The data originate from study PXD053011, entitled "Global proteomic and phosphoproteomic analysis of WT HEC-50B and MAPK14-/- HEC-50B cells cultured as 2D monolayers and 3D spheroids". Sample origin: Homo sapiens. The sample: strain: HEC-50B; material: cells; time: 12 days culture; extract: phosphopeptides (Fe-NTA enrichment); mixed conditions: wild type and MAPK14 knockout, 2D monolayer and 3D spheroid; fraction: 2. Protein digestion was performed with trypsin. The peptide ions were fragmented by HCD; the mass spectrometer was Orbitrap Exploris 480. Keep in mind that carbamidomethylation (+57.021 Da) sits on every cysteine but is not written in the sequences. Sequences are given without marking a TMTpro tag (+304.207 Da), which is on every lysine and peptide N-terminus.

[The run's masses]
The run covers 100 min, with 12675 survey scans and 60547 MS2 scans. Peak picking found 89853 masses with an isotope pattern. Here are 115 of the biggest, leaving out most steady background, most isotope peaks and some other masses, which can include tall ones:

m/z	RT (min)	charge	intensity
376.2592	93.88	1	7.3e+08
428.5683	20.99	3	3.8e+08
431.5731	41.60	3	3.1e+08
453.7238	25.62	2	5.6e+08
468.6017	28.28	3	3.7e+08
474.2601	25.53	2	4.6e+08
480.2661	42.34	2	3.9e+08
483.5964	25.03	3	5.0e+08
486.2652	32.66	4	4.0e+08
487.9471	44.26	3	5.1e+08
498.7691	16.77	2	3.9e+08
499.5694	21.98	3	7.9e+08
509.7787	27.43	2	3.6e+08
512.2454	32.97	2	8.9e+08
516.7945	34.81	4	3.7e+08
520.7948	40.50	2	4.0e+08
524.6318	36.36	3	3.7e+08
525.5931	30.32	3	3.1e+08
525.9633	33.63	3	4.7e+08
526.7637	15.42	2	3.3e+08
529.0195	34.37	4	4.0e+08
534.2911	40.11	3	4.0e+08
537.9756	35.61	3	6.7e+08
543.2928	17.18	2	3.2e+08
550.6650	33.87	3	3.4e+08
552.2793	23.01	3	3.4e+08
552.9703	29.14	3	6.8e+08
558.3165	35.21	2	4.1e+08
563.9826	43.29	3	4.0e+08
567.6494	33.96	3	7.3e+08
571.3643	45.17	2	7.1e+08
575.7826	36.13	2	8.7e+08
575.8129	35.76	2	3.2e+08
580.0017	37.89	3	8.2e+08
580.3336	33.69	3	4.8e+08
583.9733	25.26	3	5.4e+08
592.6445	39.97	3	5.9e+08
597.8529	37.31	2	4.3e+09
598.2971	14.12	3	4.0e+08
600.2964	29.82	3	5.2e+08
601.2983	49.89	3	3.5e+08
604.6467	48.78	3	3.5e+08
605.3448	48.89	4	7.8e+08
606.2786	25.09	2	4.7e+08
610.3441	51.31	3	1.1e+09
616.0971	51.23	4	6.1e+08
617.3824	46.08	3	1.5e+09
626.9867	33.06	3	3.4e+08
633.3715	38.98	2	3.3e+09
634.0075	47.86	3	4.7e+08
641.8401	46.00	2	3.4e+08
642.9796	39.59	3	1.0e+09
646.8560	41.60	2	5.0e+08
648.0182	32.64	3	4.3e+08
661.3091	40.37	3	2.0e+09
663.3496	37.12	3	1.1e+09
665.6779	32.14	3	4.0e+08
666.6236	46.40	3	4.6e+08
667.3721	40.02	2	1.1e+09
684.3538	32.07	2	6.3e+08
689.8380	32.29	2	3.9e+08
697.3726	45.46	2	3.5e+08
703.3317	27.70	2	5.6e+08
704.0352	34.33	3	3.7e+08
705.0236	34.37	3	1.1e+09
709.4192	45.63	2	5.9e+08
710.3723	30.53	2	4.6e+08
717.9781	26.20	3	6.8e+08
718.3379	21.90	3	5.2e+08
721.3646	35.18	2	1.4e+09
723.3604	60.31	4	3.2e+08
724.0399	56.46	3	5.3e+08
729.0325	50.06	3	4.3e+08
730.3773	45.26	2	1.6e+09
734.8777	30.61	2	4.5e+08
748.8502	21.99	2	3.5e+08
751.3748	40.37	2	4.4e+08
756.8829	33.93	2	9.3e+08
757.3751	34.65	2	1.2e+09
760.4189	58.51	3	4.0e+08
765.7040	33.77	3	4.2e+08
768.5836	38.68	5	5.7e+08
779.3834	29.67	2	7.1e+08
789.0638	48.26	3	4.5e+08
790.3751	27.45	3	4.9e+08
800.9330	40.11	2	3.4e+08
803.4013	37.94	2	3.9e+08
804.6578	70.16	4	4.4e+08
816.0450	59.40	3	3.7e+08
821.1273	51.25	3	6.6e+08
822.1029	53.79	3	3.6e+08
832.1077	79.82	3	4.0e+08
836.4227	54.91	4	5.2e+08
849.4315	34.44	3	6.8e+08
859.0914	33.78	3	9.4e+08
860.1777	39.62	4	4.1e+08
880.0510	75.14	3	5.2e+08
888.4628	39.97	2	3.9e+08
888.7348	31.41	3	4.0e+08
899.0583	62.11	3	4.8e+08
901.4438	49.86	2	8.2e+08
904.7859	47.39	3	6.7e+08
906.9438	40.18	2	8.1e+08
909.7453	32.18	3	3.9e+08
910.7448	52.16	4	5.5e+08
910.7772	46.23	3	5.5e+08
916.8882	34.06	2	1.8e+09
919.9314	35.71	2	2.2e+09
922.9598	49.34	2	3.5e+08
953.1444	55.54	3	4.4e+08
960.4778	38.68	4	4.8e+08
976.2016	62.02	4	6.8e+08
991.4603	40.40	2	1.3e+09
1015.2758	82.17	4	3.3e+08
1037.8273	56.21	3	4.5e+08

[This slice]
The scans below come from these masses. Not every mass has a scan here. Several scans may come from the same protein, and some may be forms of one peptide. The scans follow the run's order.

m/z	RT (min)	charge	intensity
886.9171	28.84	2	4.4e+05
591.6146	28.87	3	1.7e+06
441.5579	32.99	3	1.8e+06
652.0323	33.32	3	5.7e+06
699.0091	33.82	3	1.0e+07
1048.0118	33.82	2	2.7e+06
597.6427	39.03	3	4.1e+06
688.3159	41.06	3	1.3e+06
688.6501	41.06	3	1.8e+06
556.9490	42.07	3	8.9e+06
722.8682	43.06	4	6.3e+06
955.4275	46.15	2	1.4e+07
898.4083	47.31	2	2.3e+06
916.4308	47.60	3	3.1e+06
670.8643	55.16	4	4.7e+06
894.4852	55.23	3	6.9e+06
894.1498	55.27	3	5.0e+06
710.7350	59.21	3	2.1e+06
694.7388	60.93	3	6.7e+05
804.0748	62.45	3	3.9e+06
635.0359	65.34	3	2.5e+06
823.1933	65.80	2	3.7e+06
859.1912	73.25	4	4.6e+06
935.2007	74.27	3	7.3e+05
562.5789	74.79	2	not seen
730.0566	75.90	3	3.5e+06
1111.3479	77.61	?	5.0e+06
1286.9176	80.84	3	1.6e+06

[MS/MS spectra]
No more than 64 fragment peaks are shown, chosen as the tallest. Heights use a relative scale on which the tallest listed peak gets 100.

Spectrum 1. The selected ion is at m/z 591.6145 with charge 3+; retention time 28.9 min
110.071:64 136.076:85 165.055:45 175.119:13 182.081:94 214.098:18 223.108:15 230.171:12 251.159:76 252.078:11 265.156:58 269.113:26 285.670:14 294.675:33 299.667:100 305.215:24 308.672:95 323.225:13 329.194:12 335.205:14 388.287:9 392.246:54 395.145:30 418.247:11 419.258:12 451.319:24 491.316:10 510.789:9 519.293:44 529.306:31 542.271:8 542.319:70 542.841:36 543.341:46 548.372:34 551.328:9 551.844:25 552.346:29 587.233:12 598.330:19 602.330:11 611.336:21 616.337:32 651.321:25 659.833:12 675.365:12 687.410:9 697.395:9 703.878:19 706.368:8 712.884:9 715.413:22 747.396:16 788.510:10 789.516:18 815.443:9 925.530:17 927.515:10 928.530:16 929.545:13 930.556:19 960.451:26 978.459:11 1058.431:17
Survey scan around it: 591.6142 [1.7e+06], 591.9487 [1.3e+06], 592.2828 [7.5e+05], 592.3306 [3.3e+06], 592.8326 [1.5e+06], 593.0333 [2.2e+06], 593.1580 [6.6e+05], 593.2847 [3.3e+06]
Assignment: SHSVPRS[Phospho]PSQGSY
Confidence: almost certain, 98%
Source protein: Pleckstrin homology domain-containing family A member 6 (PLEKHA6, Q9Y2H5)
Fragment assignments: 182.08 -> y1 | 269.11 -> y2 | 1058.43 -> y9 | 392.25 -> b1 | 529.31 -> b2 | 265.16 -> b2(2+) | 616.34 -> b3 | 308.67 -> b3(2+) | 715.41 -> b4 | 960.45 -> y9-98 | 598.33 -> b3-18 | 299.67 -> b3-18(2+) | 697.40 -> b4-18 | 519.29 -> b7-98(2+) | 611.34 -> b9-98(2+) | 651.32 -> b9-18(2+) | 675.37 -> b10-98(2+) | 703.88 -> b11-98(2+) | 747.40 -> b12-98(2+) | 687.41 -> a4 | 110.07 -> immonium H | 136.08 -> immonium Y | 305.22 -> whole tag

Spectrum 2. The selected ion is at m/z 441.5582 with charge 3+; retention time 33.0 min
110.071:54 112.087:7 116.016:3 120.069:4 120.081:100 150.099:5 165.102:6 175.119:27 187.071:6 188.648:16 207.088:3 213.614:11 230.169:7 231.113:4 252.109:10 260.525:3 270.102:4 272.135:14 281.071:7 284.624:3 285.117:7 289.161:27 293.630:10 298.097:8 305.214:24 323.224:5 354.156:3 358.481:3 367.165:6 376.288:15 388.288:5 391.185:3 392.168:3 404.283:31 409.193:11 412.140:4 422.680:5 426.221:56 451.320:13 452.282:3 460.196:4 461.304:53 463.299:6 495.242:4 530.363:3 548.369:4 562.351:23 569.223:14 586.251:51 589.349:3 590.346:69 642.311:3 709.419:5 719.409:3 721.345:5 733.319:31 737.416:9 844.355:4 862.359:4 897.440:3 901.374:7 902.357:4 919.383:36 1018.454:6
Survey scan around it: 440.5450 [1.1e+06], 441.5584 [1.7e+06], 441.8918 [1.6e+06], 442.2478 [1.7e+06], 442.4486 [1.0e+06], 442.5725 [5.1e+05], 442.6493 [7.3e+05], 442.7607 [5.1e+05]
Assignment: VGEFCHNR
Confidence: almost certain, 99%
Source protein: Ubiquitin-like modifier-activating enzyme 1 (UBA1, P22314)
Fragment assignments: 175.12 -> y1 | 289.16 -> y2 | 426.22 -> y3 | 213.61 -> y3(2+) | 586.25 -> y4 | 293.63 -> y4(2+) | 733.32 -> y5 | 367.17 -> y5(2+) | 862.36 -> y6 | 919.38 -> y7 | 460.20 -> y7(2+) | 404.28 -> b1 | 461.30 -> b2 | 590.35 -> b3 | 737.42 -> b4 | 897.44 -> b5 | 272.14 -> y2-17 | 409.19 -> y3-17 | 569.22 -> y4-17 | 285.12 -> y4-17(2+) | 844.36 -> y6-18 | 422.68 -> y6-18(2+) | 901.37 -> y7-18 | 902.36 -> y7-17 | 719.41 -> b4-18 | 376.29 -> a1 | 562.35 -> a3 | 709.42 -> a4 | 187.07 -> int. GE | 252.11 -> int. HN | 270.10 -> int. CH-28 | 298.10 -> int. CH | 412.14 -> int. CHN | 110.07 -> immonium H | 112.09 -> immonium R-17 | 120.08 -> immonium F | 305.21 -> whole tag

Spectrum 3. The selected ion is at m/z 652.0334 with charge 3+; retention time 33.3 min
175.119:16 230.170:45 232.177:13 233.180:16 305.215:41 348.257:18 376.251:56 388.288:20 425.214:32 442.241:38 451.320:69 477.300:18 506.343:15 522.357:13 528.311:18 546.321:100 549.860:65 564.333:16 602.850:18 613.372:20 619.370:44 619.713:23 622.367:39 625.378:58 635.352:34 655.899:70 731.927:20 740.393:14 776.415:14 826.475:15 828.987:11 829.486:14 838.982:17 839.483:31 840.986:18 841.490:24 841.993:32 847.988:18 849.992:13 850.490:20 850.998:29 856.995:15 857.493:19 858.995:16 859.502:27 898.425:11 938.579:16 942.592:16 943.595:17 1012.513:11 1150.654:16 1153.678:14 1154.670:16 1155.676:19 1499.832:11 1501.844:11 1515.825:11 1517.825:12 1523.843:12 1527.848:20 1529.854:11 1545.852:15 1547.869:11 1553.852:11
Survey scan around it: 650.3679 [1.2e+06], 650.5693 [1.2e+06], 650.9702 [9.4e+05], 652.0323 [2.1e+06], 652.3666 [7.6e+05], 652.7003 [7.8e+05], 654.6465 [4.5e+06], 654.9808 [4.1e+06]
Assignment: ATS[Phospho]PDSGAKK
Confidence: highly likely, 95%
Source protein: Cingulin-like protein 1 (CGNL1, Q0VF96)
Fragment assignments: 451.32 -> y1 | 506.34 -> y4(2+) | 549.86 -> y5(2+) | 655.90 -> y7(2+) | 376.25 -> b1 | 477.30 -> b2 | 546.32 -> b3-98 | 348.26 -> a1 | 619.37 -> precursor-98(3+) | 305.22 -> whole tag

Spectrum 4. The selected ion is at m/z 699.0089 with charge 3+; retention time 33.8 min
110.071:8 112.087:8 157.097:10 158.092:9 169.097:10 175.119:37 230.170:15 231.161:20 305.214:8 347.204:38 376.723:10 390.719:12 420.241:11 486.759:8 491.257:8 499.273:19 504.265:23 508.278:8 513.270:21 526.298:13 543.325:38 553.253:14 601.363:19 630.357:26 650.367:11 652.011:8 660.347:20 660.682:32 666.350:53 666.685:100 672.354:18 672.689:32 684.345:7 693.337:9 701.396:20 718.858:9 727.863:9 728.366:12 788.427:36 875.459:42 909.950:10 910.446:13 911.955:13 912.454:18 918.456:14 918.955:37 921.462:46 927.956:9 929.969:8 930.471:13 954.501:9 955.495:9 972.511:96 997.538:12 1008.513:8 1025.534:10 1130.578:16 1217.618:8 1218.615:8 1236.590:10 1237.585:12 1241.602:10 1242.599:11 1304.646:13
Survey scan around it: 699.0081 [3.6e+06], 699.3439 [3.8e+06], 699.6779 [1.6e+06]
Assignment: RYS[Phospho]SSGTPSSASPALSR
Confidence: almost certain, 98%
Source protein: Nuclear factor of activated T-cells, cytoplasmic 4 (NFATC4, Q14934)
Fragment assignments: 175.12 -> y1 | 543.33 -> y5 | 630.36 -> y6 | 701.40 -> y7 | 788.43 -> y8 | 875.46 -> y9 | 972.51 -> y10 | 486.76 -> y10(2+) | 1130.58 -> y12 | 1217.62 -> y13 | 1304.65 -> y14 | 231.16 -> b1(2+) | 158.09 -> y1-17 | 526.30 -> y5-17 | 954.50 -> y10-18 | 347.20 -> b3-98(2+) | 390.72 -> b4-98(2+) | 1025.53 -> b7-98 | 513.27 -> b7-98(2+) | 553.25 -> b7-18(2+) | 684.35 -> b11-98(2+) | 727.86 -> b12-98(2+) | 666.35 -> precursor-98(3+) | 693.34 -> precursor-17(3+) | 169.10 -> int. PA | 112.09 -> immonium R-17 | 305.21 -> whole tag | 666.69 -> precursor-98(3+) M+1 | 728.37 -> b12-98(2+) M+1 | 1218.62 -> y13 M+1

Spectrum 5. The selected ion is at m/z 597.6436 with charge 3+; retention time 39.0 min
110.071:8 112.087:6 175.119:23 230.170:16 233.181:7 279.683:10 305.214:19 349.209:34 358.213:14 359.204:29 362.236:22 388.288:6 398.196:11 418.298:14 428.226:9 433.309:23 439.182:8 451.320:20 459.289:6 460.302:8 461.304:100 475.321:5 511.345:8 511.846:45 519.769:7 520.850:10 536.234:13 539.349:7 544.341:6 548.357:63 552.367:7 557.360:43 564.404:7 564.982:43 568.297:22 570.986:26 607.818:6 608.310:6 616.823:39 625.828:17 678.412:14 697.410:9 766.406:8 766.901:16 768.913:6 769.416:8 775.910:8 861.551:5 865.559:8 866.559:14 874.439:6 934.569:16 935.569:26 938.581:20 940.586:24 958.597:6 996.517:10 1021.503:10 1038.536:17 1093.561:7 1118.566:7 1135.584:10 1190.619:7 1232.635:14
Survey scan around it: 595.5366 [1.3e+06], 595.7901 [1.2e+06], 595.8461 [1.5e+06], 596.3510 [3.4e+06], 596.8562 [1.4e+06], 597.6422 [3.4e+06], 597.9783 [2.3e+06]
Assignment: GVPPPEDLRS[Phospho]PSR
Confidence: almost certain, 98%
Source protein: Pleckstrin homology domain-containing family A member 6 (PLEKHA6, Q9Y2H5)
Fragment assignments: 175.12 -> y1 | 359.20 -> y3 | 398.20 -> y6(2+) | 362.24 -> b1 | 461.30 -> b2 | 428.23 -> y4-98 | 697.41 -> y6-98 | 349.21 -> y6-98(2+) | 1038.54 -> y9-98 | 519.77 -> y9-98(2+) | 1135.58 -> y10-98 | 568.30 -> y10-98(2+) | 1232.64 -> y11-98 | 616.82 -> y11-98(2+) | 433.31 -> a2 | 564.98 -> precursor-98(3+) | 439.18 -> int. PPED | 536.23 -> int. PPPED | 112.09 -> immonium R-17 | 305.21 -> whole tag

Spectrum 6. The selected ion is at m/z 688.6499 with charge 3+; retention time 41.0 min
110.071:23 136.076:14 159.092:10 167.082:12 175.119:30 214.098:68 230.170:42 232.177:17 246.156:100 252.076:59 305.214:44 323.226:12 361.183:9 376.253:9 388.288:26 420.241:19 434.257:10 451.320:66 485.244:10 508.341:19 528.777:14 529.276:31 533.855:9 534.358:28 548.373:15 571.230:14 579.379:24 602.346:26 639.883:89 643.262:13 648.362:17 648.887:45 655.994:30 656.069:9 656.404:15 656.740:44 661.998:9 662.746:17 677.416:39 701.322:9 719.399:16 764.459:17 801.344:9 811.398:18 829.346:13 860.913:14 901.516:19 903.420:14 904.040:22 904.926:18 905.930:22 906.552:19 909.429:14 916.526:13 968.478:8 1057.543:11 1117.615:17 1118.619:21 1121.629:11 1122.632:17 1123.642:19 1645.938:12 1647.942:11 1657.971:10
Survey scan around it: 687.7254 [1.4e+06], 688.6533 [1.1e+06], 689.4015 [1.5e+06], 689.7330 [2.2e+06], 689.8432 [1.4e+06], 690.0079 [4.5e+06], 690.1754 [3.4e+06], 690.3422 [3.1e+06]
Assignment: EQYS[Phospho]DAPEEIRDAR picked at isotope +1
Confidence: about even, 60%
Source protein: Neuroguidin (NGDN, Q8NEJ9), if the peptide is right
Fragment assignments: 175.12 -> y1 | 246.16 -> y2 | 361.18 -> y3 | 528.78 -> y9(2+) | 434.26 -> b1 | 968.48 -> y8-17 | 909.43 -> b5-98 | 136.08 -> immonium Y | 305.21 -> whole tag | 529.28 -> y9(2+) M+1

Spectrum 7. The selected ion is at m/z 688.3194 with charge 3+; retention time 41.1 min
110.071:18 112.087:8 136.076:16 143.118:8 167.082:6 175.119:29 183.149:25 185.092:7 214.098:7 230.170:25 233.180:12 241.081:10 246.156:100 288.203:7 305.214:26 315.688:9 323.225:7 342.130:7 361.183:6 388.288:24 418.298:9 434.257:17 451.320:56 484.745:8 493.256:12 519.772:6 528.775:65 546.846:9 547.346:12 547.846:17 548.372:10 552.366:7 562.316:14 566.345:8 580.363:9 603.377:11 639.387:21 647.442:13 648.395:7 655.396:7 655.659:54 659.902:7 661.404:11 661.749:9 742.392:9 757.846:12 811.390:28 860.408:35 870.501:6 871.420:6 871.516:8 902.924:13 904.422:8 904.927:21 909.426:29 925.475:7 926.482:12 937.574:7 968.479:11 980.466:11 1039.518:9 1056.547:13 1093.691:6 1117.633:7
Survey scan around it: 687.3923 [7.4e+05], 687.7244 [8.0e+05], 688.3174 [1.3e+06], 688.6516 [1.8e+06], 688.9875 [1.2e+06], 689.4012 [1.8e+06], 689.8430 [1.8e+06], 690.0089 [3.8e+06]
Assignment: EQYS[Phospho]DAPEEIRDAR
Confidence: almost certain, 99%
Source protein: Neuroguidin (NGDN, Q8NEJ9)
Fragment assignments: 175.12 -> y1 | 246.16 -> y2 | 361.18 -> y3 | 315.69 -> y5(2+) | 493.26 -> y8(2+) | 1056.55 -> y9 | 528.78 -> y9(2+) | 434.26 -> b1 | 562.32 -> b2 | 871.42 -> y7-17 | 968.48 -> y8-17 | 484.75 -> y8-17(2+) | 1039.52 -> y9-17 | 519.77 -> y9-18(2+) | 909.43 -> b5-98 | 980.47 -> b6-98 | 860.41 -> b12-98(2+) | 655.66 -> precursor-98(3+) | 112.09 -> immonium R-17 | 136.08 -> immonium Y | 305.21 -> whole tag

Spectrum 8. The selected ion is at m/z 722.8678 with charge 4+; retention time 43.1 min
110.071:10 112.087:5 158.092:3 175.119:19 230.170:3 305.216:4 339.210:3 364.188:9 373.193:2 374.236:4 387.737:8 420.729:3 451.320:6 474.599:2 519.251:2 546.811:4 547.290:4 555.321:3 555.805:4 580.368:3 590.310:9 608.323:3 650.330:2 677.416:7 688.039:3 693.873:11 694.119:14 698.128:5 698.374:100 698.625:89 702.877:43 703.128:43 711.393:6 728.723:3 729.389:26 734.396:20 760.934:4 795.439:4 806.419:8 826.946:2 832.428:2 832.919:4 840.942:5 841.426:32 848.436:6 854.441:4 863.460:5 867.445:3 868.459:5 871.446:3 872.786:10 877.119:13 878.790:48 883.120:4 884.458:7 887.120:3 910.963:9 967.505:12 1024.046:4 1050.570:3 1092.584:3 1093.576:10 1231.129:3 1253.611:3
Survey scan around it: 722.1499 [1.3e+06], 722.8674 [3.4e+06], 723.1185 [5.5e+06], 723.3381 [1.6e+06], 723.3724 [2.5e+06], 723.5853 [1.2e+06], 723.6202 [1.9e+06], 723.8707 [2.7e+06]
Assignment: S[Phospho]SEHLLRPSQVCPQRPLSQER
Confidence: more likely than not, 80%
Close rivals: SS[Phospho]EHLLRPSQVCPQRPLSQER (less likely, 20%)
The doubt is over which residue is modified.
Source protein: Cingulin-like protein 1 (CGNL1, Q0VF96)
Fragment assignments, taking the likeliest candidate: 175.12 -> y1 | 519.25 -> y4 | 729.39 -> y6 | 555.81 -> y9(2+) | 841.43 -> y14(2+) | 734.40 -> y18(3+) | 806.42 -> y20(3+) | 158.09 -> y1-17 | 868.46 -> y7-17 | 1092.58 -> y9-18 | 1093.58 -> y9-17 | 547.29 -> y9-17(2+) | 1253.61 -> y10-17 | 832.43 -> y14-18(2+) | 832.92 -> y14-17(2+) | 910.96 -> y15-17(2+) | 967.51 -> y16-17(2+) | 1024.05 -> y17-17(2+) | 590.31 -> b3-98 | 364.19 -> b4-98(2+) | 420.73 -> b5-98(2+) | 555.32 -> b7-98(2+) | 711.39 -> b10-98(2+) | 760.93 -> b11-98(2+) | 840.94 -> b12-98(2+) | 698.37 -> precursor-98(4+) | 110.07 -> immonium H | 112.09 -> immonium R-17 | 305.22 -> whole tag | 698.63 -> precursor-98(4+) M+1

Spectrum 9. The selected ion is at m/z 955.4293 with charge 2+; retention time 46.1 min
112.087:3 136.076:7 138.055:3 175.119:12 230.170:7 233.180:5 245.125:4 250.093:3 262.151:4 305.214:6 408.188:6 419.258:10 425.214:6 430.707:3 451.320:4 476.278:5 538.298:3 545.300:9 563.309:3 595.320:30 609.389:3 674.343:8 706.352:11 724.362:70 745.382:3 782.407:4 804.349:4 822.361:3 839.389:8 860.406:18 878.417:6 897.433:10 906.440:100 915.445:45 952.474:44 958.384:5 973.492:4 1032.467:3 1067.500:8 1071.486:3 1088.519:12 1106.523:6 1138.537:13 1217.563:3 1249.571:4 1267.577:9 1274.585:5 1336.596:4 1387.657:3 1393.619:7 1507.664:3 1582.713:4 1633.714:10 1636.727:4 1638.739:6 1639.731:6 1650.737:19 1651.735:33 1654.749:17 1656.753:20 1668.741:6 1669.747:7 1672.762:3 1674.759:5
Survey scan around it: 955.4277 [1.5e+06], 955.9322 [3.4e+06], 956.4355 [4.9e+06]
Assignment: NGS[Phospho]EADIDEGLYSR
Confidence: almost certain, 99%
Source protein: Ubiquitin-like modifier-activating enzyme 1 (UBA1, P22314)
Fragment assignments: 175.12 -> y1 | 262.15 -> y2 | 425.21 -> y3 | 538.30 -> y4 | 595.32 -> y5 | 724.36 -> y6 | 839.39 -> y7 | 952.47 -> y8 | 1067.50 -> y9 | 1138.54 -> y10 | 1267.58 -> y11 | 419.26 -> b1 | 476.28 -> b2 | 958.38 -> b6 | 245.13 -> y2-17 | 408.19 -> y3-17 | 706.35 -> y6-18 | 822.36 -> y7-17 | 1249.57 -> y11-18 | 1336.60 -> y12-98 | 1393.62 -> y13-98 | 545.30 -> b3-98 | 674.34 -> b4-98 | 745.38 -> b5-98 | 860.41 -> b6-98 | 973.49 -> b7-98 | 1088.52 -> b8-98 | 1217.56 -> b9-98 | 1274.59 -> b10-98 | 1387.66 -> b11-98 | 906.44 -> precursor-98(2+) | 112.09 -> immonium R-17 | 136.08 -> immonium Y | 305.21 -> whole tag

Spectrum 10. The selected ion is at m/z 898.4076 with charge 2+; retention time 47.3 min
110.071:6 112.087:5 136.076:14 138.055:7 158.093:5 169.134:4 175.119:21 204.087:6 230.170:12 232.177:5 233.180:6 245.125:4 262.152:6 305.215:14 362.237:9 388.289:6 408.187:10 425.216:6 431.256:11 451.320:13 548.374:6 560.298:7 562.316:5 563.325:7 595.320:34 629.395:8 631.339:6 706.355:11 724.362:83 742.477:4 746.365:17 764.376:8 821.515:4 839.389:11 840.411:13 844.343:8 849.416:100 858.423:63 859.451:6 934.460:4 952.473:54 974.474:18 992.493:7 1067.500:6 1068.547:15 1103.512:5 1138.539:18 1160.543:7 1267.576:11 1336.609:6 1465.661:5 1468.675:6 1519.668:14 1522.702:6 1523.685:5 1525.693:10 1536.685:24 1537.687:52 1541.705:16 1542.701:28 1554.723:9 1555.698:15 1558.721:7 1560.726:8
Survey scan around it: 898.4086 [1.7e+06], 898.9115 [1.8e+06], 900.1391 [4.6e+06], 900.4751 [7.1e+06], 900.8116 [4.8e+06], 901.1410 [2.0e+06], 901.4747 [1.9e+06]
Compared with scan 9, this peptide measures about 114.04 Da lighter. The peaks in common include that scan's y3, y5, y6, y7, y8, y9, y10 and y11. Shifted by that mass: scan 9's b2 to 362.24 (b1 here), b6 to 844.34 (b5 here).
Assignment: GS[Phospho]EADIDEGLYSR
Confidence: almost certain, 99%
Source protein: Ubiquitin-like modifier-activating enzyme 1 (UBA1, P22314)
Fragment assignments: 175.12 -> y1 | 262.15 -> y2 | 425.22 -> y3 | 595.32 -> y5 | 724.36 -> y6 | 839.39 -> y7 | 952.47 -> y8 | 1067.50 -> y9 | 1138.54 -> y10 | 1267.58 -> y11 | 362.24 -> b1 | 844.34 -> b5 | 158.09 -> y1-17 | 245.13 -> y2-17 | 408.19 -> y3-17 | 706.36 -> y6-18 | 934.46 -> y8-18 | 1336.61 -> y12-98 | 431.26 -> b2-98 | 560.30 -> b3-98 | 631.34 -> b4-98 | 746.37 -> b5-98 | 859.45 -> b6-98 | 974.47 -> b7-98 | 1103.51 -> b8-98 | 1160.54 -> b9-98 | 849.42 -> precursor-98(2+) | 112.09 -> immonium R-17 | 136.08 -> immonium Y | 305.22 -> whole tag

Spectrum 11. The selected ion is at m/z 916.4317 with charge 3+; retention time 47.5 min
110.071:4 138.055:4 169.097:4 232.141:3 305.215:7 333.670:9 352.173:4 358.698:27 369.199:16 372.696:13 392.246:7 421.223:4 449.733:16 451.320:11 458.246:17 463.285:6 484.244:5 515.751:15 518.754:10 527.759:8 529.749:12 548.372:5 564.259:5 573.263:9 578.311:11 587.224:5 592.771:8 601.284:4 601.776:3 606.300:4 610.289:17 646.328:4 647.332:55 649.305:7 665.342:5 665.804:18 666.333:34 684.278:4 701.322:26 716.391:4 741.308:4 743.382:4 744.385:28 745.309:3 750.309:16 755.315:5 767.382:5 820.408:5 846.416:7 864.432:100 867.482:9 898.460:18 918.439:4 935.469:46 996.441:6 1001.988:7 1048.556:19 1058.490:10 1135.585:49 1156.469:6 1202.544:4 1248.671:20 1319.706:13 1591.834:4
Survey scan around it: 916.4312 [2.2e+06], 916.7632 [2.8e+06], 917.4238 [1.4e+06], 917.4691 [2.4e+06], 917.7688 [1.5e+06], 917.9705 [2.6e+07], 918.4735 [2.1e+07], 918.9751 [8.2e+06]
Assignment: SADS[Phospho]PPGCSGQALSLAPTPAEHGR
Confidence: almost certain, 99%
Source protein: Sine oculis-binding protein homolog (SOBP, A7XYQ1)
Fragment assignments: 232.14 -> y2 | 369.20 -> y3 | 666.33 -> y6 | 333.67 -> y6(2+) | 767.38 -> y7 | 864.43 -> y8 | 935.47 -> y9 | 1048.56 -> y10 | 1135.59 -> y11 | 1248.67 -> y12 | 1319.71 -> y13 | 1591.83 -> y16 | 1001.99 -> y20(2+) | 392.25 -> b1 | 463.29 -> b2 | 578.31 -> b3 | 745.31 -> b4 | 996.44 -> b7 | 1156.47 -> b8 | 352.17 -> y3-17 | 649.31 -> y6-17 | 846.42 -> y8-18 | 918.44 -> y9-17 | 647.33 -> b4-98 | 744.39 -> b5-98 | 898.46 -> b7-98 | 1058.49 -> b8-98 | 1202.54 -> b10-98 | 169.10 -> int. AP | 587.22 -> int. PGCSGQ | 110.07 -> immonium H | 305.22 -> whole tag

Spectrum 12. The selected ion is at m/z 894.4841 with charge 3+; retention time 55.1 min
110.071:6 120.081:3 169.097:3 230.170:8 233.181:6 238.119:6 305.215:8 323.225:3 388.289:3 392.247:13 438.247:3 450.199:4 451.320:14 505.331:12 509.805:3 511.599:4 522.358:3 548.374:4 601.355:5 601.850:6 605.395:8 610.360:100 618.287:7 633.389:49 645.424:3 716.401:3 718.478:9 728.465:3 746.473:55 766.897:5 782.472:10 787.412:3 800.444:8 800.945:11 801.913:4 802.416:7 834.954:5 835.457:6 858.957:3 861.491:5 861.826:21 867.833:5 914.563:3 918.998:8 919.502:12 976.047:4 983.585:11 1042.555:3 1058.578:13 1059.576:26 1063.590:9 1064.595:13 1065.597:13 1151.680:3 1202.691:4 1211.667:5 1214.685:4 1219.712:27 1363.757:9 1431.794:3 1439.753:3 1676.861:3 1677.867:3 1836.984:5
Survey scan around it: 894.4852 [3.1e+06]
Assignment: SLQLPAS[Phospho]PAPDPSPRPAYK picked at isotope +1
Confidence: almost certain, 98%
Source protein: Pleckstrin homology domain-containing family A member 6 (PLEKHA6, Q9Y2H5)
Fragment assignments: 451.32 -> y1 | 782.47 -> y4 | 1219.71 -> y8 | 610.36 -> y8(2+) | 1431.79 -> y10 | 716.40 -> y10(2+) | 800.44 -> y12(2+) | 392.25 -> b1 | 505.33 -> b2 | 633.39 -> b3 | 746.47 -> b4 | 914.56 -> b6 | 509.81 -> y6-17(2+) | 1202.69 -> y8-17 | 601.36 -> y8-18(2+) | 601.85 -> y8-17(2+) | 834.95 -> y13-98(2+) | 1836.98 -> y15-98 | 919.00 -> y15-98(2+) | 728.47 -> b4-18 | 983.59 -> b7-98 | 1151.68 -> b9-98 | 1363.76 -> b11-98 | 605.40 -> a3 | 718.48 -> a4 | 861.49 -> precursor-98(3+) | 169.10 -> int. PA | 438.25 -> int. PSPR | 305.22 -> whole tag | 800.95 -> y12(2+) M+1 | 835.46 -> y13-98(2+) M+1 | 861.83 -> precursor-98(3+) M+1 | 919.50 -> y15-98(2+) M+1

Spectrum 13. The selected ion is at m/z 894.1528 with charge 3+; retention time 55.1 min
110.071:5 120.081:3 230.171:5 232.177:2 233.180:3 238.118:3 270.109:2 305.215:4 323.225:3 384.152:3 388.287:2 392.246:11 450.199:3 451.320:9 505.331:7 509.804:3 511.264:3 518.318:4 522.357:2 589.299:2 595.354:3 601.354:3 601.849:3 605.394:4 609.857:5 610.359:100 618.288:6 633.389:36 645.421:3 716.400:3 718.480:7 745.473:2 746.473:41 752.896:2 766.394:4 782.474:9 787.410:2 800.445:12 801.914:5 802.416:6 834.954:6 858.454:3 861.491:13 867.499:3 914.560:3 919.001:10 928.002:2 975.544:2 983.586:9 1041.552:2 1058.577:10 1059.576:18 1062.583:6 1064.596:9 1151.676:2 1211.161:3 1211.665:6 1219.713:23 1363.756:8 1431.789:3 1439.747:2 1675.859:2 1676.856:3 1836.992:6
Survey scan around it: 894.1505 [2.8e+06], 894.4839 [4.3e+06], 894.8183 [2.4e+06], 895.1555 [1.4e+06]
Assignment: SLQLPAS[Phospho]PAPDPSPRPAYK
Confidence: almost certain, 98%
Source protein: Pleckstrin homology domain-containing family A member 6 (PLEKHA6, Q9Y2H5)
Fragment assignments: 451.32 -> y1 | 782.47 -> y4 | 518.32 -> y6(2+) | 1219.71 -> y8 | 610.36 -> y8(2+) | 1431.79 -> y10 | 716.40 -> y10(2+) | 800.45 -> y12(2+) | 392.25 -> b1 | 505.33 -> b2 | 633.39 -> b3 | 746.47 -> b4 | 914.56 -> b6 | 509.80 -> y6-17(2+) | 601.35 -> y8-18(2+) | 601.85 -> y8-17(2+) | 834.95 -> y13-98(2+) | 1836.99 -> y15-98 | 919.00 -> y15-98(2+) | 975.54 -> y16-98(2+) | 983.59 -> b7-98 | 1151.68 -> b9-98 | 1363.76 -> b11-98 | 605.39 -> a3 | 718.48 -> a4 | 861.49 -> precursor-98(3+) | 305.22 -> whole tag

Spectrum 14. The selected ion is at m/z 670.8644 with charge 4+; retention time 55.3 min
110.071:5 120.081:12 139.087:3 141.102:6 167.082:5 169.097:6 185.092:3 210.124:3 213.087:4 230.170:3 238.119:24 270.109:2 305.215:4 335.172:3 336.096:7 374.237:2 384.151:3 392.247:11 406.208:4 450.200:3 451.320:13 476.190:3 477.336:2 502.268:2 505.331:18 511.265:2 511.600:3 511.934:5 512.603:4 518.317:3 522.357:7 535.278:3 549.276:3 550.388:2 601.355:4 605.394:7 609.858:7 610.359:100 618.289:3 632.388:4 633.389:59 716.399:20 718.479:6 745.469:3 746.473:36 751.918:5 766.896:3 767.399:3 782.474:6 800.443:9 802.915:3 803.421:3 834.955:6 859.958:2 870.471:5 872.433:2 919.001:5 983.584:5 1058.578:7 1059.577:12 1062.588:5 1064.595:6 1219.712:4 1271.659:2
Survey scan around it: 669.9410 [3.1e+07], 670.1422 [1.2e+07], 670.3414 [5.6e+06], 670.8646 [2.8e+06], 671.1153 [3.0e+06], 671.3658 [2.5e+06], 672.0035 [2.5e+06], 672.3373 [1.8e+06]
Same neutral mass as scan 13, in a different charge state and at about the same time. Shared peaks include scan 13's b4, y1, y4, y6(2+), y8, y8(2+), y10(2+) and y12(2+).
Assignment: SLQLPAS[Phospho]PAPDPSPRPAYK
Confidence: almost certain, 98%
Source protein: Pleckstrin homology domain-containing family A member 6 (PLEKHA6, Q9Y2H5)
Fragment assignments: 451.32 -> y1 | 782.47 -> y4 | 518.32 -> y6(2+) | 1219.71 -> y8 | 610.36 -> y8(2+) | 716.40 -> y10(2+) | 751.92 -> y11(2+) | 800.44 -> y12(2+) | 392.25 -> b1 | 505.33 -> b2 | 633.39 -> b3 | 746.47 -> b4 | 601.36 -> y8-18(2+) | 834.96 -> y13-98(2+) | 870.47 -> y14-98(2+) | 919.00 -> y15-98(2+) | 983.58 -> b7-98 | 477.34 -> a2 | 605.39 -> a3 | 718.48 -> a4 | 141.10 -> int. PA-28 | 167.08 -> int. PS-18 | 169.10 -> int. PA | 185.09 -> int. PS | 213.09 -> int. PD | 336.10 -> int. PAS[Phospho] | 305.22 -> whole tag

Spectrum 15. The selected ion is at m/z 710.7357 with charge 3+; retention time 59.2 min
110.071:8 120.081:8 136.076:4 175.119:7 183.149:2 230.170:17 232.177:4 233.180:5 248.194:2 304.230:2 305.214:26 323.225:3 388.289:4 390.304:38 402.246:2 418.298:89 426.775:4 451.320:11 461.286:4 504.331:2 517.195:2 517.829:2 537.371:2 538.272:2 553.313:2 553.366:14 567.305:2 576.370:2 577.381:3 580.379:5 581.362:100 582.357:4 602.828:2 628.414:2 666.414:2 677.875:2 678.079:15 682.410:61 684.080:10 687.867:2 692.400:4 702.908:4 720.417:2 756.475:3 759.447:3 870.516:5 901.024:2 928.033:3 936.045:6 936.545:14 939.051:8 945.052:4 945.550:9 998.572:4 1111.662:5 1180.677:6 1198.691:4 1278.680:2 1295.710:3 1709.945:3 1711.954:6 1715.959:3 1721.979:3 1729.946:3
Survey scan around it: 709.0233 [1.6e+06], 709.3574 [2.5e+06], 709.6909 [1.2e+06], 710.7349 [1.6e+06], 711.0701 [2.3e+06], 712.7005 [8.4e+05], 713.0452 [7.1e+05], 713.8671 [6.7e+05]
Assignment: KDS[Phospho]LQNQLINIR
Confidence: highly likely, 90%
Source protein: Pleckstrin homology domain-containing family A member 6 (PLEKHA6, Q9Y2H5)
Fragment assignments: 175.12 -> y1 | 402.25 -> y3 | 628.41 -> y5 | 756.48 -> y6 | 870.52 -> y7 | 998.57 -> y8 | 1111.66 -> y9 | 426.78 -> b2(2+) | 687.87 -> b6(2+) | 1180.68 -> y10-98 | 1295.71 -> y11-98 | 461.29 -> b3-98(2+) | 517.83 -> b4-98(2+) | 702.91 -> b7-98(2+) | 759.45 -> b8-98(2+) | 678.08 -> precursor-98(3+) | 305.21 -> whole tag

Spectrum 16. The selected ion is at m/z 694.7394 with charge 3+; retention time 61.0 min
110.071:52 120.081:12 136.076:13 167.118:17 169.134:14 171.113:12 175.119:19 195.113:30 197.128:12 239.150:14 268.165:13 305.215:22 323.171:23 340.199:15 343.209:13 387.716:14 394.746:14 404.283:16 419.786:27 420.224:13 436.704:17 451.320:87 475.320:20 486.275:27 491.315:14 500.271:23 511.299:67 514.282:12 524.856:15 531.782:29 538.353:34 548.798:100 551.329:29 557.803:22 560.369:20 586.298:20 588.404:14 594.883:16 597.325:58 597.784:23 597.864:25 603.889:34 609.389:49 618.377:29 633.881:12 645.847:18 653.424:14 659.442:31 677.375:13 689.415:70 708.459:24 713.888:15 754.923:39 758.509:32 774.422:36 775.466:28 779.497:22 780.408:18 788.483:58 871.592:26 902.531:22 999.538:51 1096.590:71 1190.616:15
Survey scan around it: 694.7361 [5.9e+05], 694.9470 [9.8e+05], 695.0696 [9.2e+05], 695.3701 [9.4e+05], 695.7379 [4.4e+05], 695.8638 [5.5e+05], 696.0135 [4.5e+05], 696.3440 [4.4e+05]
Assignment: VDVAVNCAGIAVASK
Confidence: highly likely, 90%
Source protein: 3-hydroxyacyl-CoA dehydrogenase type-2 (HSD17B10, Q99714)
Fragment assignments: 451.32 -> y1 | 538.35 -> y2 | 609.39 -> y3 | 708.46 -> y4 | 779.50 -> y5 | 404.28 -> b1 | 618.38 -> b3 | 689.42 -> b4 | 788.48 -> b5 | 902.53 -> b6 | 1190.62 -> b9 | 491.32 -> a2 | 305.22 -> whole tag

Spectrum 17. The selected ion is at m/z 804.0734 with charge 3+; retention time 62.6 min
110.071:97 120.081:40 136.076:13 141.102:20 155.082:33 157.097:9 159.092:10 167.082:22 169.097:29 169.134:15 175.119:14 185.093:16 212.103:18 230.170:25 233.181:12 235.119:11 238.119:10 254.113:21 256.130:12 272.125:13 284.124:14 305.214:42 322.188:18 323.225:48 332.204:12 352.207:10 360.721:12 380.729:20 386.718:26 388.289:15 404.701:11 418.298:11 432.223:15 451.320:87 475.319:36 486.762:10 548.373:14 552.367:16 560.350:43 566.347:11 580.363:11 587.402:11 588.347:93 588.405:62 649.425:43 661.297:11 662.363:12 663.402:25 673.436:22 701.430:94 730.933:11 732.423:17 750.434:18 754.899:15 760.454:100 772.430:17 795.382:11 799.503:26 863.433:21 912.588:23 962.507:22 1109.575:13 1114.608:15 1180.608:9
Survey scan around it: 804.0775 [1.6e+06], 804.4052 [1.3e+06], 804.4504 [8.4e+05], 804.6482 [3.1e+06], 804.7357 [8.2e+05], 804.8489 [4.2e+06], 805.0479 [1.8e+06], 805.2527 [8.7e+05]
Assignment: LGNNCVFAPADVTS[Phospho]EK
Confidence: about even, 55%
Close rivals: LGNNCVFAPADVT[Phospho]SEK (about even, 40%)
The doubt is over which residue is modified.
Source protein: 3-hydroxyacyl-CoA dehydrogenase type-2 (HSD17B10, Q99714)
Fragment assignments, taking the likeliest candidate: 451.32 -> y1 | 580.36 -> y2 | 418.30 -> b1 | 475.32 -> b2 | 863.43 -> b5 | 962.51 -> b6 | 1109.58 -> b7 | 1180.61 -> b8 | 750.43 -> y4-98 | 120.08 -> immonium F | 305.21 -> whole tag

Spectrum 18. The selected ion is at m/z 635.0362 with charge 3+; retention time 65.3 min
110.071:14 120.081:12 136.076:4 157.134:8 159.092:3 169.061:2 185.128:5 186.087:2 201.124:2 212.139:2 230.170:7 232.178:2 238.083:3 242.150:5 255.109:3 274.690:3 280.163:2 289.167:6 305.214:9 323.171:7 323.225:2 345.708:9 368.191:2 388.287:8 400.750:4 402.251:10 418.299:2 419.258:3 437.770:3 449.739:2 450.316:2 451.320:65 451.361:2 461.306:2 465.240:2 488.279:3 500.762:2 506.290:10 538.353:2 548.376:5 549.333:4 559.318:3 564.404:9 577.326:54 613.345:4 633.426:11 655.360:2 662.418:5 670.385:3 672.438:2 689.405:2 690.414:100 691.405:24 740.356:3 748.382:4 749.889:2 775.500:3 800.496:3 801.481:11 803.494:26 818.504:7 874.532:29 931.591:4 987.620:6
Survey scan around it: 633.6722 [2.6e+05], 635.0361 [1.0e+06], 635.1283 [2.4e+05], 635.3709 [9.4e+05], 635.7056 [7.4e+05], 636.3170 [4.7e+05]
Assignment: NSALIALQGS[Phospho]LK
Confidence: almost certain, 99%
Source protein: Mastermind-like protein 2 (MAML2, Q8IZL2)
Fragment assignments: 451.32 -> y1 | 564.40 -> y2 | 419.26 -> b1 | 506.29 -> b2 | 577.33 -> b3 | 690.41 -> b4 | 803.49 -> b5 | 874.53 -> b6 | 987.62 -> b7 | 633.43 -> y3-98 | 818.50 -> y5-98 | 449.74 -> y5-18(2+) | 931.59 -> y6-98 | 488.28 -> b2-18 | 559.32 -> b3-18 | 549.33 -> a3 | 662.42 -> a4 | 775.50 -> a5 | 157.13 -> int. AL-28 | 185.13 -> int. AL | 186.09 -> int. QG | 242.15 -> int. LQ | 305.21 -> whole tag

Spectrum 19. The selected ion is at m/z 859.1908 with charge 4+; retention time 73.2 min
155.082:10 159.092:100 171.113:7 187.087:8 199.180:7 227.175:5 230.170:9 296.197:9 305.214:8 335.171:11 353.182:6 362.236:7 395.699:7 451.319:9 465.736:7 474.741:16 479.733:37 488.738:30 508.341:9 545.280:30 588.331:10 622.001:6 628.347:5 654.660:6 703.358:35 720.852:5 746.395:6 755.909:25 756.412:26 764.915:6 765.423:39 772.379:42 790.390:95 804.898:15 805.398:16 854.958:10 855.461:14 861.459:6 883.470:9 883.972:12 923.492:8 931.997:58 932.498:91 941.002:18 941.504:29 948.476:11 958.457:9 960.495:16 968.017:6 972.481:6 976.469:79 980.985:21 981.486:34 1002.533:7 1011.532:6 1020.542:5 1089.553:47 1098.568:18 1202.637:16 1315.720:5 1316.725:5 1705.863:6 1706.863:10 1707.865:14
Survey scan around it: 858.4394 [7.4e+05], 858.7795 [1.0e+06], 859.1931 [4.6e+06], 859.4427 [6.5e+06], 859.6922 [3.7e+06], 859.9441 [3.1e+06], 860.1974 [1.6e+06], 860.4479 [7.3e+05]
Assignment: GPEDSWLLLSAPGPTPAS[Phospho]PRPASPCGK
Confidence: about even, 55%
Close rivals: GPEDSWLLLSAPGPTPASPRPAS[Phospho]PCGK (about even, 45%)
The doubt is over which residue is modified.
Source protein: Nuclear factor of activated T-cells, cytoplasmic 4 (NFATC4, Q14934)
Fragment assignments, taking the likeliest candidate: 451.32 -> y1 | 508.34 -> y2 | 765.42 -> y4 | 923.49 -> y6 | 1020.54 -> y7 | 720.85 -> y10(2+) | 804.90 -> y12(2+) | 980.99 -> y16(2+) | 362.24 -> b1 | 588.33 -> b3 | 703.36 -> b4 | 790.39 -> b5 | 976.47 -> b6 | 1089.55 -> b7 | 1202.64 -> b8 | 1315.72 -> b9 | 1002.53 -> y7-18 | 628.35 -> y9-18(2+) | 755.91 -> y12-98(2+) | 854.96 -> y14-98(2+) | 883.47 -> y15-98(2+) | 932.00 -> y16-98(2+) | 772.38 -> b5-18 | 958.46 -> b6-18 | 948.48 -> a6 | 155.08 -> int. PG | 199.18 -> int. LL-28 | 227.18 -> int. LL | 353.18 -> int. PGPT | 159.09 -> immonium W | 305.21 -> whole tag | 756.41 -> y12-98(2+) M+1 | 805.40 -> y12(2+) M+1 | 855.46 -> y14-98(2+) M+1 | 883.97 -> y15-98(2+) M+1 | 932.50 -> y16-98(2+) M+1 | 981.49 -> y16(2+) M+1 | 1316.73 -> b9 M+1

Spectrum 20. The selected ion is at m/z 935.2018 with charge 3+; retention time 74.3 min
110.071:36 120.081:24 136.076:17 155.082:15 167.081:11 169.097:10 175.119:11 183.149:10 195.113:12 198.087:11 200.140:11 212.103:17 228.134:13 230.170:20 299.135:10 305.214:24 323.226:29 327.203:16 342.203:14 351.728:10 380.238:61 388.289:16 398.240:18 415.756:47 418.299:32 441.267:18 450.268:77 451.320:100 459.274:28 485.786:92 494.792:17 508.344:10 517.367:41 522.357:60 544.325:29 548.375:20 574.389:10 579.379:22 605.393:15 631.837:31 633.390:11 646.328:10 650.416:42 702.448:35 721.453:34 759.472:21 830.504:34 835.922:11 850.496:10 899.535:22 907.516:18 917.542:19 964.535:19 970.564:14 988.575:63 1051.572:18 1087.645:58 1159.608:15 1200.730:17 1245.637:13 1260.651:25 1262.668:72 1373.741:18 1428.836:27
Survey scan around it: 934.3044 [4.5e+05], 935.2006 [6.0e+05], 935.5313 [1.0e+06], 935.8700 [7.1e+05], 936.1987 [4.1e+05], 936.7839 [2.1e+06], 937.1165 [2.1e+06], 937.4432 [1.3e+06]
Assignment: LVGQGASAVLLDLPNSGGEAQAK
Confidence: almost certain, 99%
Source protein: 3-hydroxyacyl-CoA dehydrogenase type-2 (HSD17B10, Q99714)
Fragment assignments: 451.32 -> y1 | 522.36 -> y2 | 650.42 -> y3 | 721.45 -> y4 | 850.50 -> y5 | 907.52 -> y6 | 964.54 -> y7 | 1051.57 -> y8 | 1262.67 -> y10 | 631.84 -> y10(2+) | 418.30 -> b1 | 517.37 -> b2 | 574.39 -> b3 | 702.45 -> b4 | 759.47 -> b5 | 830.50 -> b6 | 917.54 -> b7 | 988.58 -> b8 | 1087.65 -> b9 | 1200.73 -> b10 | 1428.84 -> b12 | 633.39 -> y3-17 | 1245.64 -> y10-17 | 899.54 -> b7-18 | 970.56 -> b8-18 | 212.10 -> int. PN | 299.14 -> int. PNS | 342.20 -> int. LLD | 305.21 -> whole tag

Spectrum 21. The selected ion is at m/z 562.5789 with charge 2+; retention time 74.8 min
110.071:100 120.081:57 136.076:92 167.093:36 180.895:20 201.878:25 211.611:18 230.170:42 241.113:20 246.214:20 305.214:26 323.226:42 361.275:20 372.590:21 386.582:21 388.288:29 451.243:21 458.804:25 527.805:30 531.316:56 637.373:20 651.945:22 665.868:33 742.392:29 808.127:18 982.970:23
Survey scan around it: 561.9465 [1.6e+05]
Assignment: unassigned

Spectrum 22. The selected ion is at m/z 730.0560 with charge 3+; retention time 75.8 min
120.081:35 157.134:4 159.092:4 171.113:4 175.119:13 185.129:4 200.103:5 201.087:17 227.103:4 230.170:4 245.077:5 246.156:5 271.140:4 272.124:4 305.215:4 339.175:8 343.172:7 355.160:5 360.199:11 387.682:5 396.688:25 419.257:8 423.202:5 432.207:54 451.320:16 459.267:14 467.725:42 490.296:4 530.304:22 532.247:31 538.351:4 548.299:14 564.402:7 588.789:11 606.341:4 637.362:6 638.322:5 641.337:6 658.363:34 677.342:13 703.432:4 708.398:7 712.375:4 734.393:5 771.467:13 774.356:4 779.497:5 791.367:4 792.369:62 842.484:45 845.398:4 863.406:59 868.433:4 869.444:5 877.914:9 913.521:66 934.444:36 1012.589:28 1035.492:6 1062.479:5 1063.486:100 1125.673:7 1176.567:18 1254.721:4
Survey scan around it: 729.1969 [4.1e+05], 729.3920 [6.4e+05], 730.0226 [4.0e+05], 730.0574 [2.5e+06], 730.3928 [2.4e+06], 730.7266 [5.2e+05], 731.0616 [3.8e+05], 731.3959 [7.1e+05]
Assignment: NEEDAAELVALAQAVNAR
Confidence: almost certain, 99%
Source protein: Ubiquitin-like modifier-activating enzyme 1 (UBA1, P22314)
Fragment assignments: 175.12 -> y1 | 246.16 -> y2 | 360.20 -> y3 | 459.27 -> y4 | 530.30 -> y5 | 658.36 -> y6 | 842.48 -> y8 | 913.52 -> y9 | 1012.59 -> y10 | 1125.67 -> y11 | 1254.72 -> y12 | 419.26 -> b1 | 548.30 -> b2 | 677.34 -> b3 | 792.37 -> b4 | 863.41 -> b5 | 934.44 -> b6 | 1063.49 -> b7 | 1176.57 -> b8 | 343.17 -> y3-17 | 641.34 -> y6-17 | 712.38 -> y7-17 | 774.36 -> b4-18 | 845.40 -> b5-18 | 1035.49 -> a7 | 157.13 -> int. AL-28 | 171.11 -> int. VA | 185.13 -> int. AL | 200.10 -> int. AQ | 201.09 -> int. AE | 245.08 -> int. ED | 271.14 -> int. AQA | 272.12 -> int. AAE | 305.22 -> whole tag

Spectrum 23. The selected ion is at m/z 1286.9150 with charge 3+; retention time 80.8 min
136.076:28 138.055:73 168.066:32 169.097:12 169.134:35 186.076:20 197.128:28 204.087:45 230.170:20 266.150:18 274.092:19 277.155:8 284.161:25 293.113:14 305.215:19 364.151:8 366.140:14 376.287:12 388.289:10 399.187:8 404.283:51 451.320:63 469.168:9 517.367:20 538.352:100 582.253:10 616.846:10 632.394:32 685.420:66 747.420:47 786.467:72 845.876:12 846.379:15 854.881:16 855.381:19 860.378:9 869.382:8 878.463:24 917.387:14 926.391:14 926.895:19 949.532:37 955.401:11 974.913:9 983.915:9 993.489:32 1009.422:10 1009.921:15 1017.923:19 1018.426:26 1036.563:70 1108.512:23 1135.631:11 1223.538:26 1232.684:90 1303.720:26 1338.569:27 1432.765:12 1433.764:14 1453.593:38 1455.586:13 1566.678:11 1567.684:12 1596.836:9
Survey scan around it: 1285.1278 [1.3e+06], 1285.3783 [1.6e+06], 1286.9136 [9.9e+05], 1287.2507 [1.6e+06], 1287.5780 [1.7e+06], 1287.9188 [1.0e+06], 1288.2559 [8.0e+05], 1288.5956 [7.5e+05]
Assignment: VLDDMDDDDDLS[Phospho]TDGGSLYEAPVSYTFSK
Confidence: about even, 45%
Close rivals: VLDDMDDDDDLST[Phospho]DGGSLYEAPVSYTFSK (less likely, 35%); VLDDMDDDDDLSTDGGS[Phospho]LYEAPVSYTFSK (less likely, 15%)
The doubt is over which residue is modified.
Source protein: Cingulin-like protein 1 (CGNL1, Q0VF96)
Fragment assignments, taking the likeliest candidate: 451.32 -> y1 | 538.35 -> y2 | 685.42 -> y3 | 786.47 -> y4 | 949.53 -> y5 | 1036.56 -> y6 | 1135.63 -> y7 | 1232.68 -> y8 | 616.85 -> y8(2+) | 1303.72 -> y9 | 1432.77 -> y10 | 404.28 -> b1 | 517.37 -> b2 | 632.39 -> b3 | 747.42 -> b4 | 878.46 -> b5 | 993.49 -> b6 | 1108.51 -> b7 | 1223.54 -> b8 | 1338.57 -> b9 | 1453.59 -> b10 | 1566.68 -> b11 | 376.29 -> a1 | 169.10 -> int. AP | 169.13 -> int. PV-28 | 197.13 -> int. PV | 266.15 -> int. PVS-18 | 277.16 -> int. LY | 284.16 -> int. PVS | 293.11 -> int. YE | 364.15 -> int. YEA | 136.08 -> immonium Y | 305.22 -> whole tag | 1433.76 -> y10 M+1 | 1567.68 -> b11 M+1

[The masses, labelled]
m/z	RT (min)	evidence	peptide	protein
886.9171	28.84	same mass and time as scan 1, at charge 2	SHSVPRS[Phospho]PSQGSY	PLEKHA6
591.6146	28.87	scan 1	SHSVPRS[Phospho]PSQGSY	PLEKHA6
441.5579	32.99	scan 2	VGEFCHNR	UBA1
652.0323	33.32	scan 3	ATS[Phospho]PDSGAKK	CGNL1
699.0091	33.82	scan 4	RYS[Phospho]SSGTPSSASPALSR	NFATC4
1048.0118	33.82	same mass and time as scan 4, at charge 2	RYS[Phospho]SSGTPSSASPALSR	NFATC4
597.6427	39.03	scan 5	GVPPPEDLRS[Phospho]PSR	PLEKHA6
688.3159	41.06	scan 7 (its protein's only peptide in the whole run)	EQYS[Phospho]DAPEEIRDAR	NGDN (rests on one peptide)
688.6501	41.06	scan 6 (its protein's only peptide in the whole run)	EQYS[Phospho]DAPEEIRDAR picked at isotope +1 (uncertain)	NGDN, if the peptide is right (rests on one peptide)
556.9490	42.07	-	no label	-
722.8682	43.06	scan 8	S[Phospho]SEHLLRPSQVCPQRPLSQER (site uncertain)	CGNL1
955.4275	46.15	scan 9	NGS[Phospho]EADIDEGLYSR	UBA1
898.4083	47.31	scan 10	GS[Phospho]EADIDEGLYSR	UBA1
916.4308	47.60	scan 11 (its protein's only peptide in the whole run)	SADS[Phospho]PPGCSGQALSLAPTPAEHGR	SOBP (rests on one peptide)
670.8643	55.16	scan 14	SLQLPAS[Phospho]PAPDPSPRPAYK	PLEKHA6
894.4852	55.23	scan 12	SLQLPAS[Phospho]PAPDPSPRPAYK picked at isotope +1	PLEKHA6
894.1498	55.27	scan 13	SLQLPAS[Phospho]PAPDPSPRPAYK	PLEKHA6
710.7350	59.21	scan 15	KDS[Phospho]LQNQLINIR	PLEKHA6
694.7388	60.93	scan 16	VDVAVNCAGIAVASK	HSD17B10
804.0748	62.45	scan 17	LGNNCVFAPADVTS[Phospho]EK (site uncertain)	HSD17B10
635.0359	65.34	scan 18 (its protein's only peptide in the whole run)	NSALIALQGS[Phospho]LK	MAML2 (rests on one peptide)
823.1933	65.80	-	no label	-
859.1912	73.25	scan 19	GPEDSWLLLSAPGPTPAS[Phospho]PRPASPCGK (site uncertain)	NFATC4
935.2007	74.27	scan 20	LVGQGASAVLLDLPNSGGEAQAK	HSD17B10
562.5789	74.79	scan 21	no label	-
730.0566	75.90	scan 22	NEEDAAELVALAQAVNAR	UBA1
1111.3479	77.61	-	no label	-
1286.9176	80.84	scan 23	VLDDMDDDDDLS[Phospho]TDGGSLYEAPVSYTFSK (site uncertain)	CGNL1

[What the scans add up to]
- Scans 1, 5, 12, 13, 14 and 15: 4 peptides of Pleckstrin homology domain-containing family A member 6 (PLEKHA6, Q9Y2H5). These scans cover residues 327-339, 453-465, 589-600 and 842-860 of its 1048 residues.
- Scans 2, 9, 10 and 22: 4 peptides of Ubiquitin-like modifier-activating enzyme 1 (UBA1, P22314). These scans cover residues 44-57, 175-182 and 351-368 of its 1058 residues.
- Scans 3, 8 and 23: 3 peptides of Cingulin-like protein 1 (CGNL1, Q0VF96). These scans cover residues 414-434, 512-521 and 1266-1294 of its 1302 residues.
- Scans 4 and 19: 2 peptides of Nuclear factor of activated T-cells, cytoplasmic 4 (NFATC4, Q14934). These scans cover residues 242-268 and 270-286 of its 902 residues.
- Scans 16, 17 and 20: 3 peptides of 3-hydroxyacyl-CoA dehydrogenase type-2 (HSD17B10, Q99714). These scans cover residues 30-52, 54-69 and 85-99 of its 261 residues.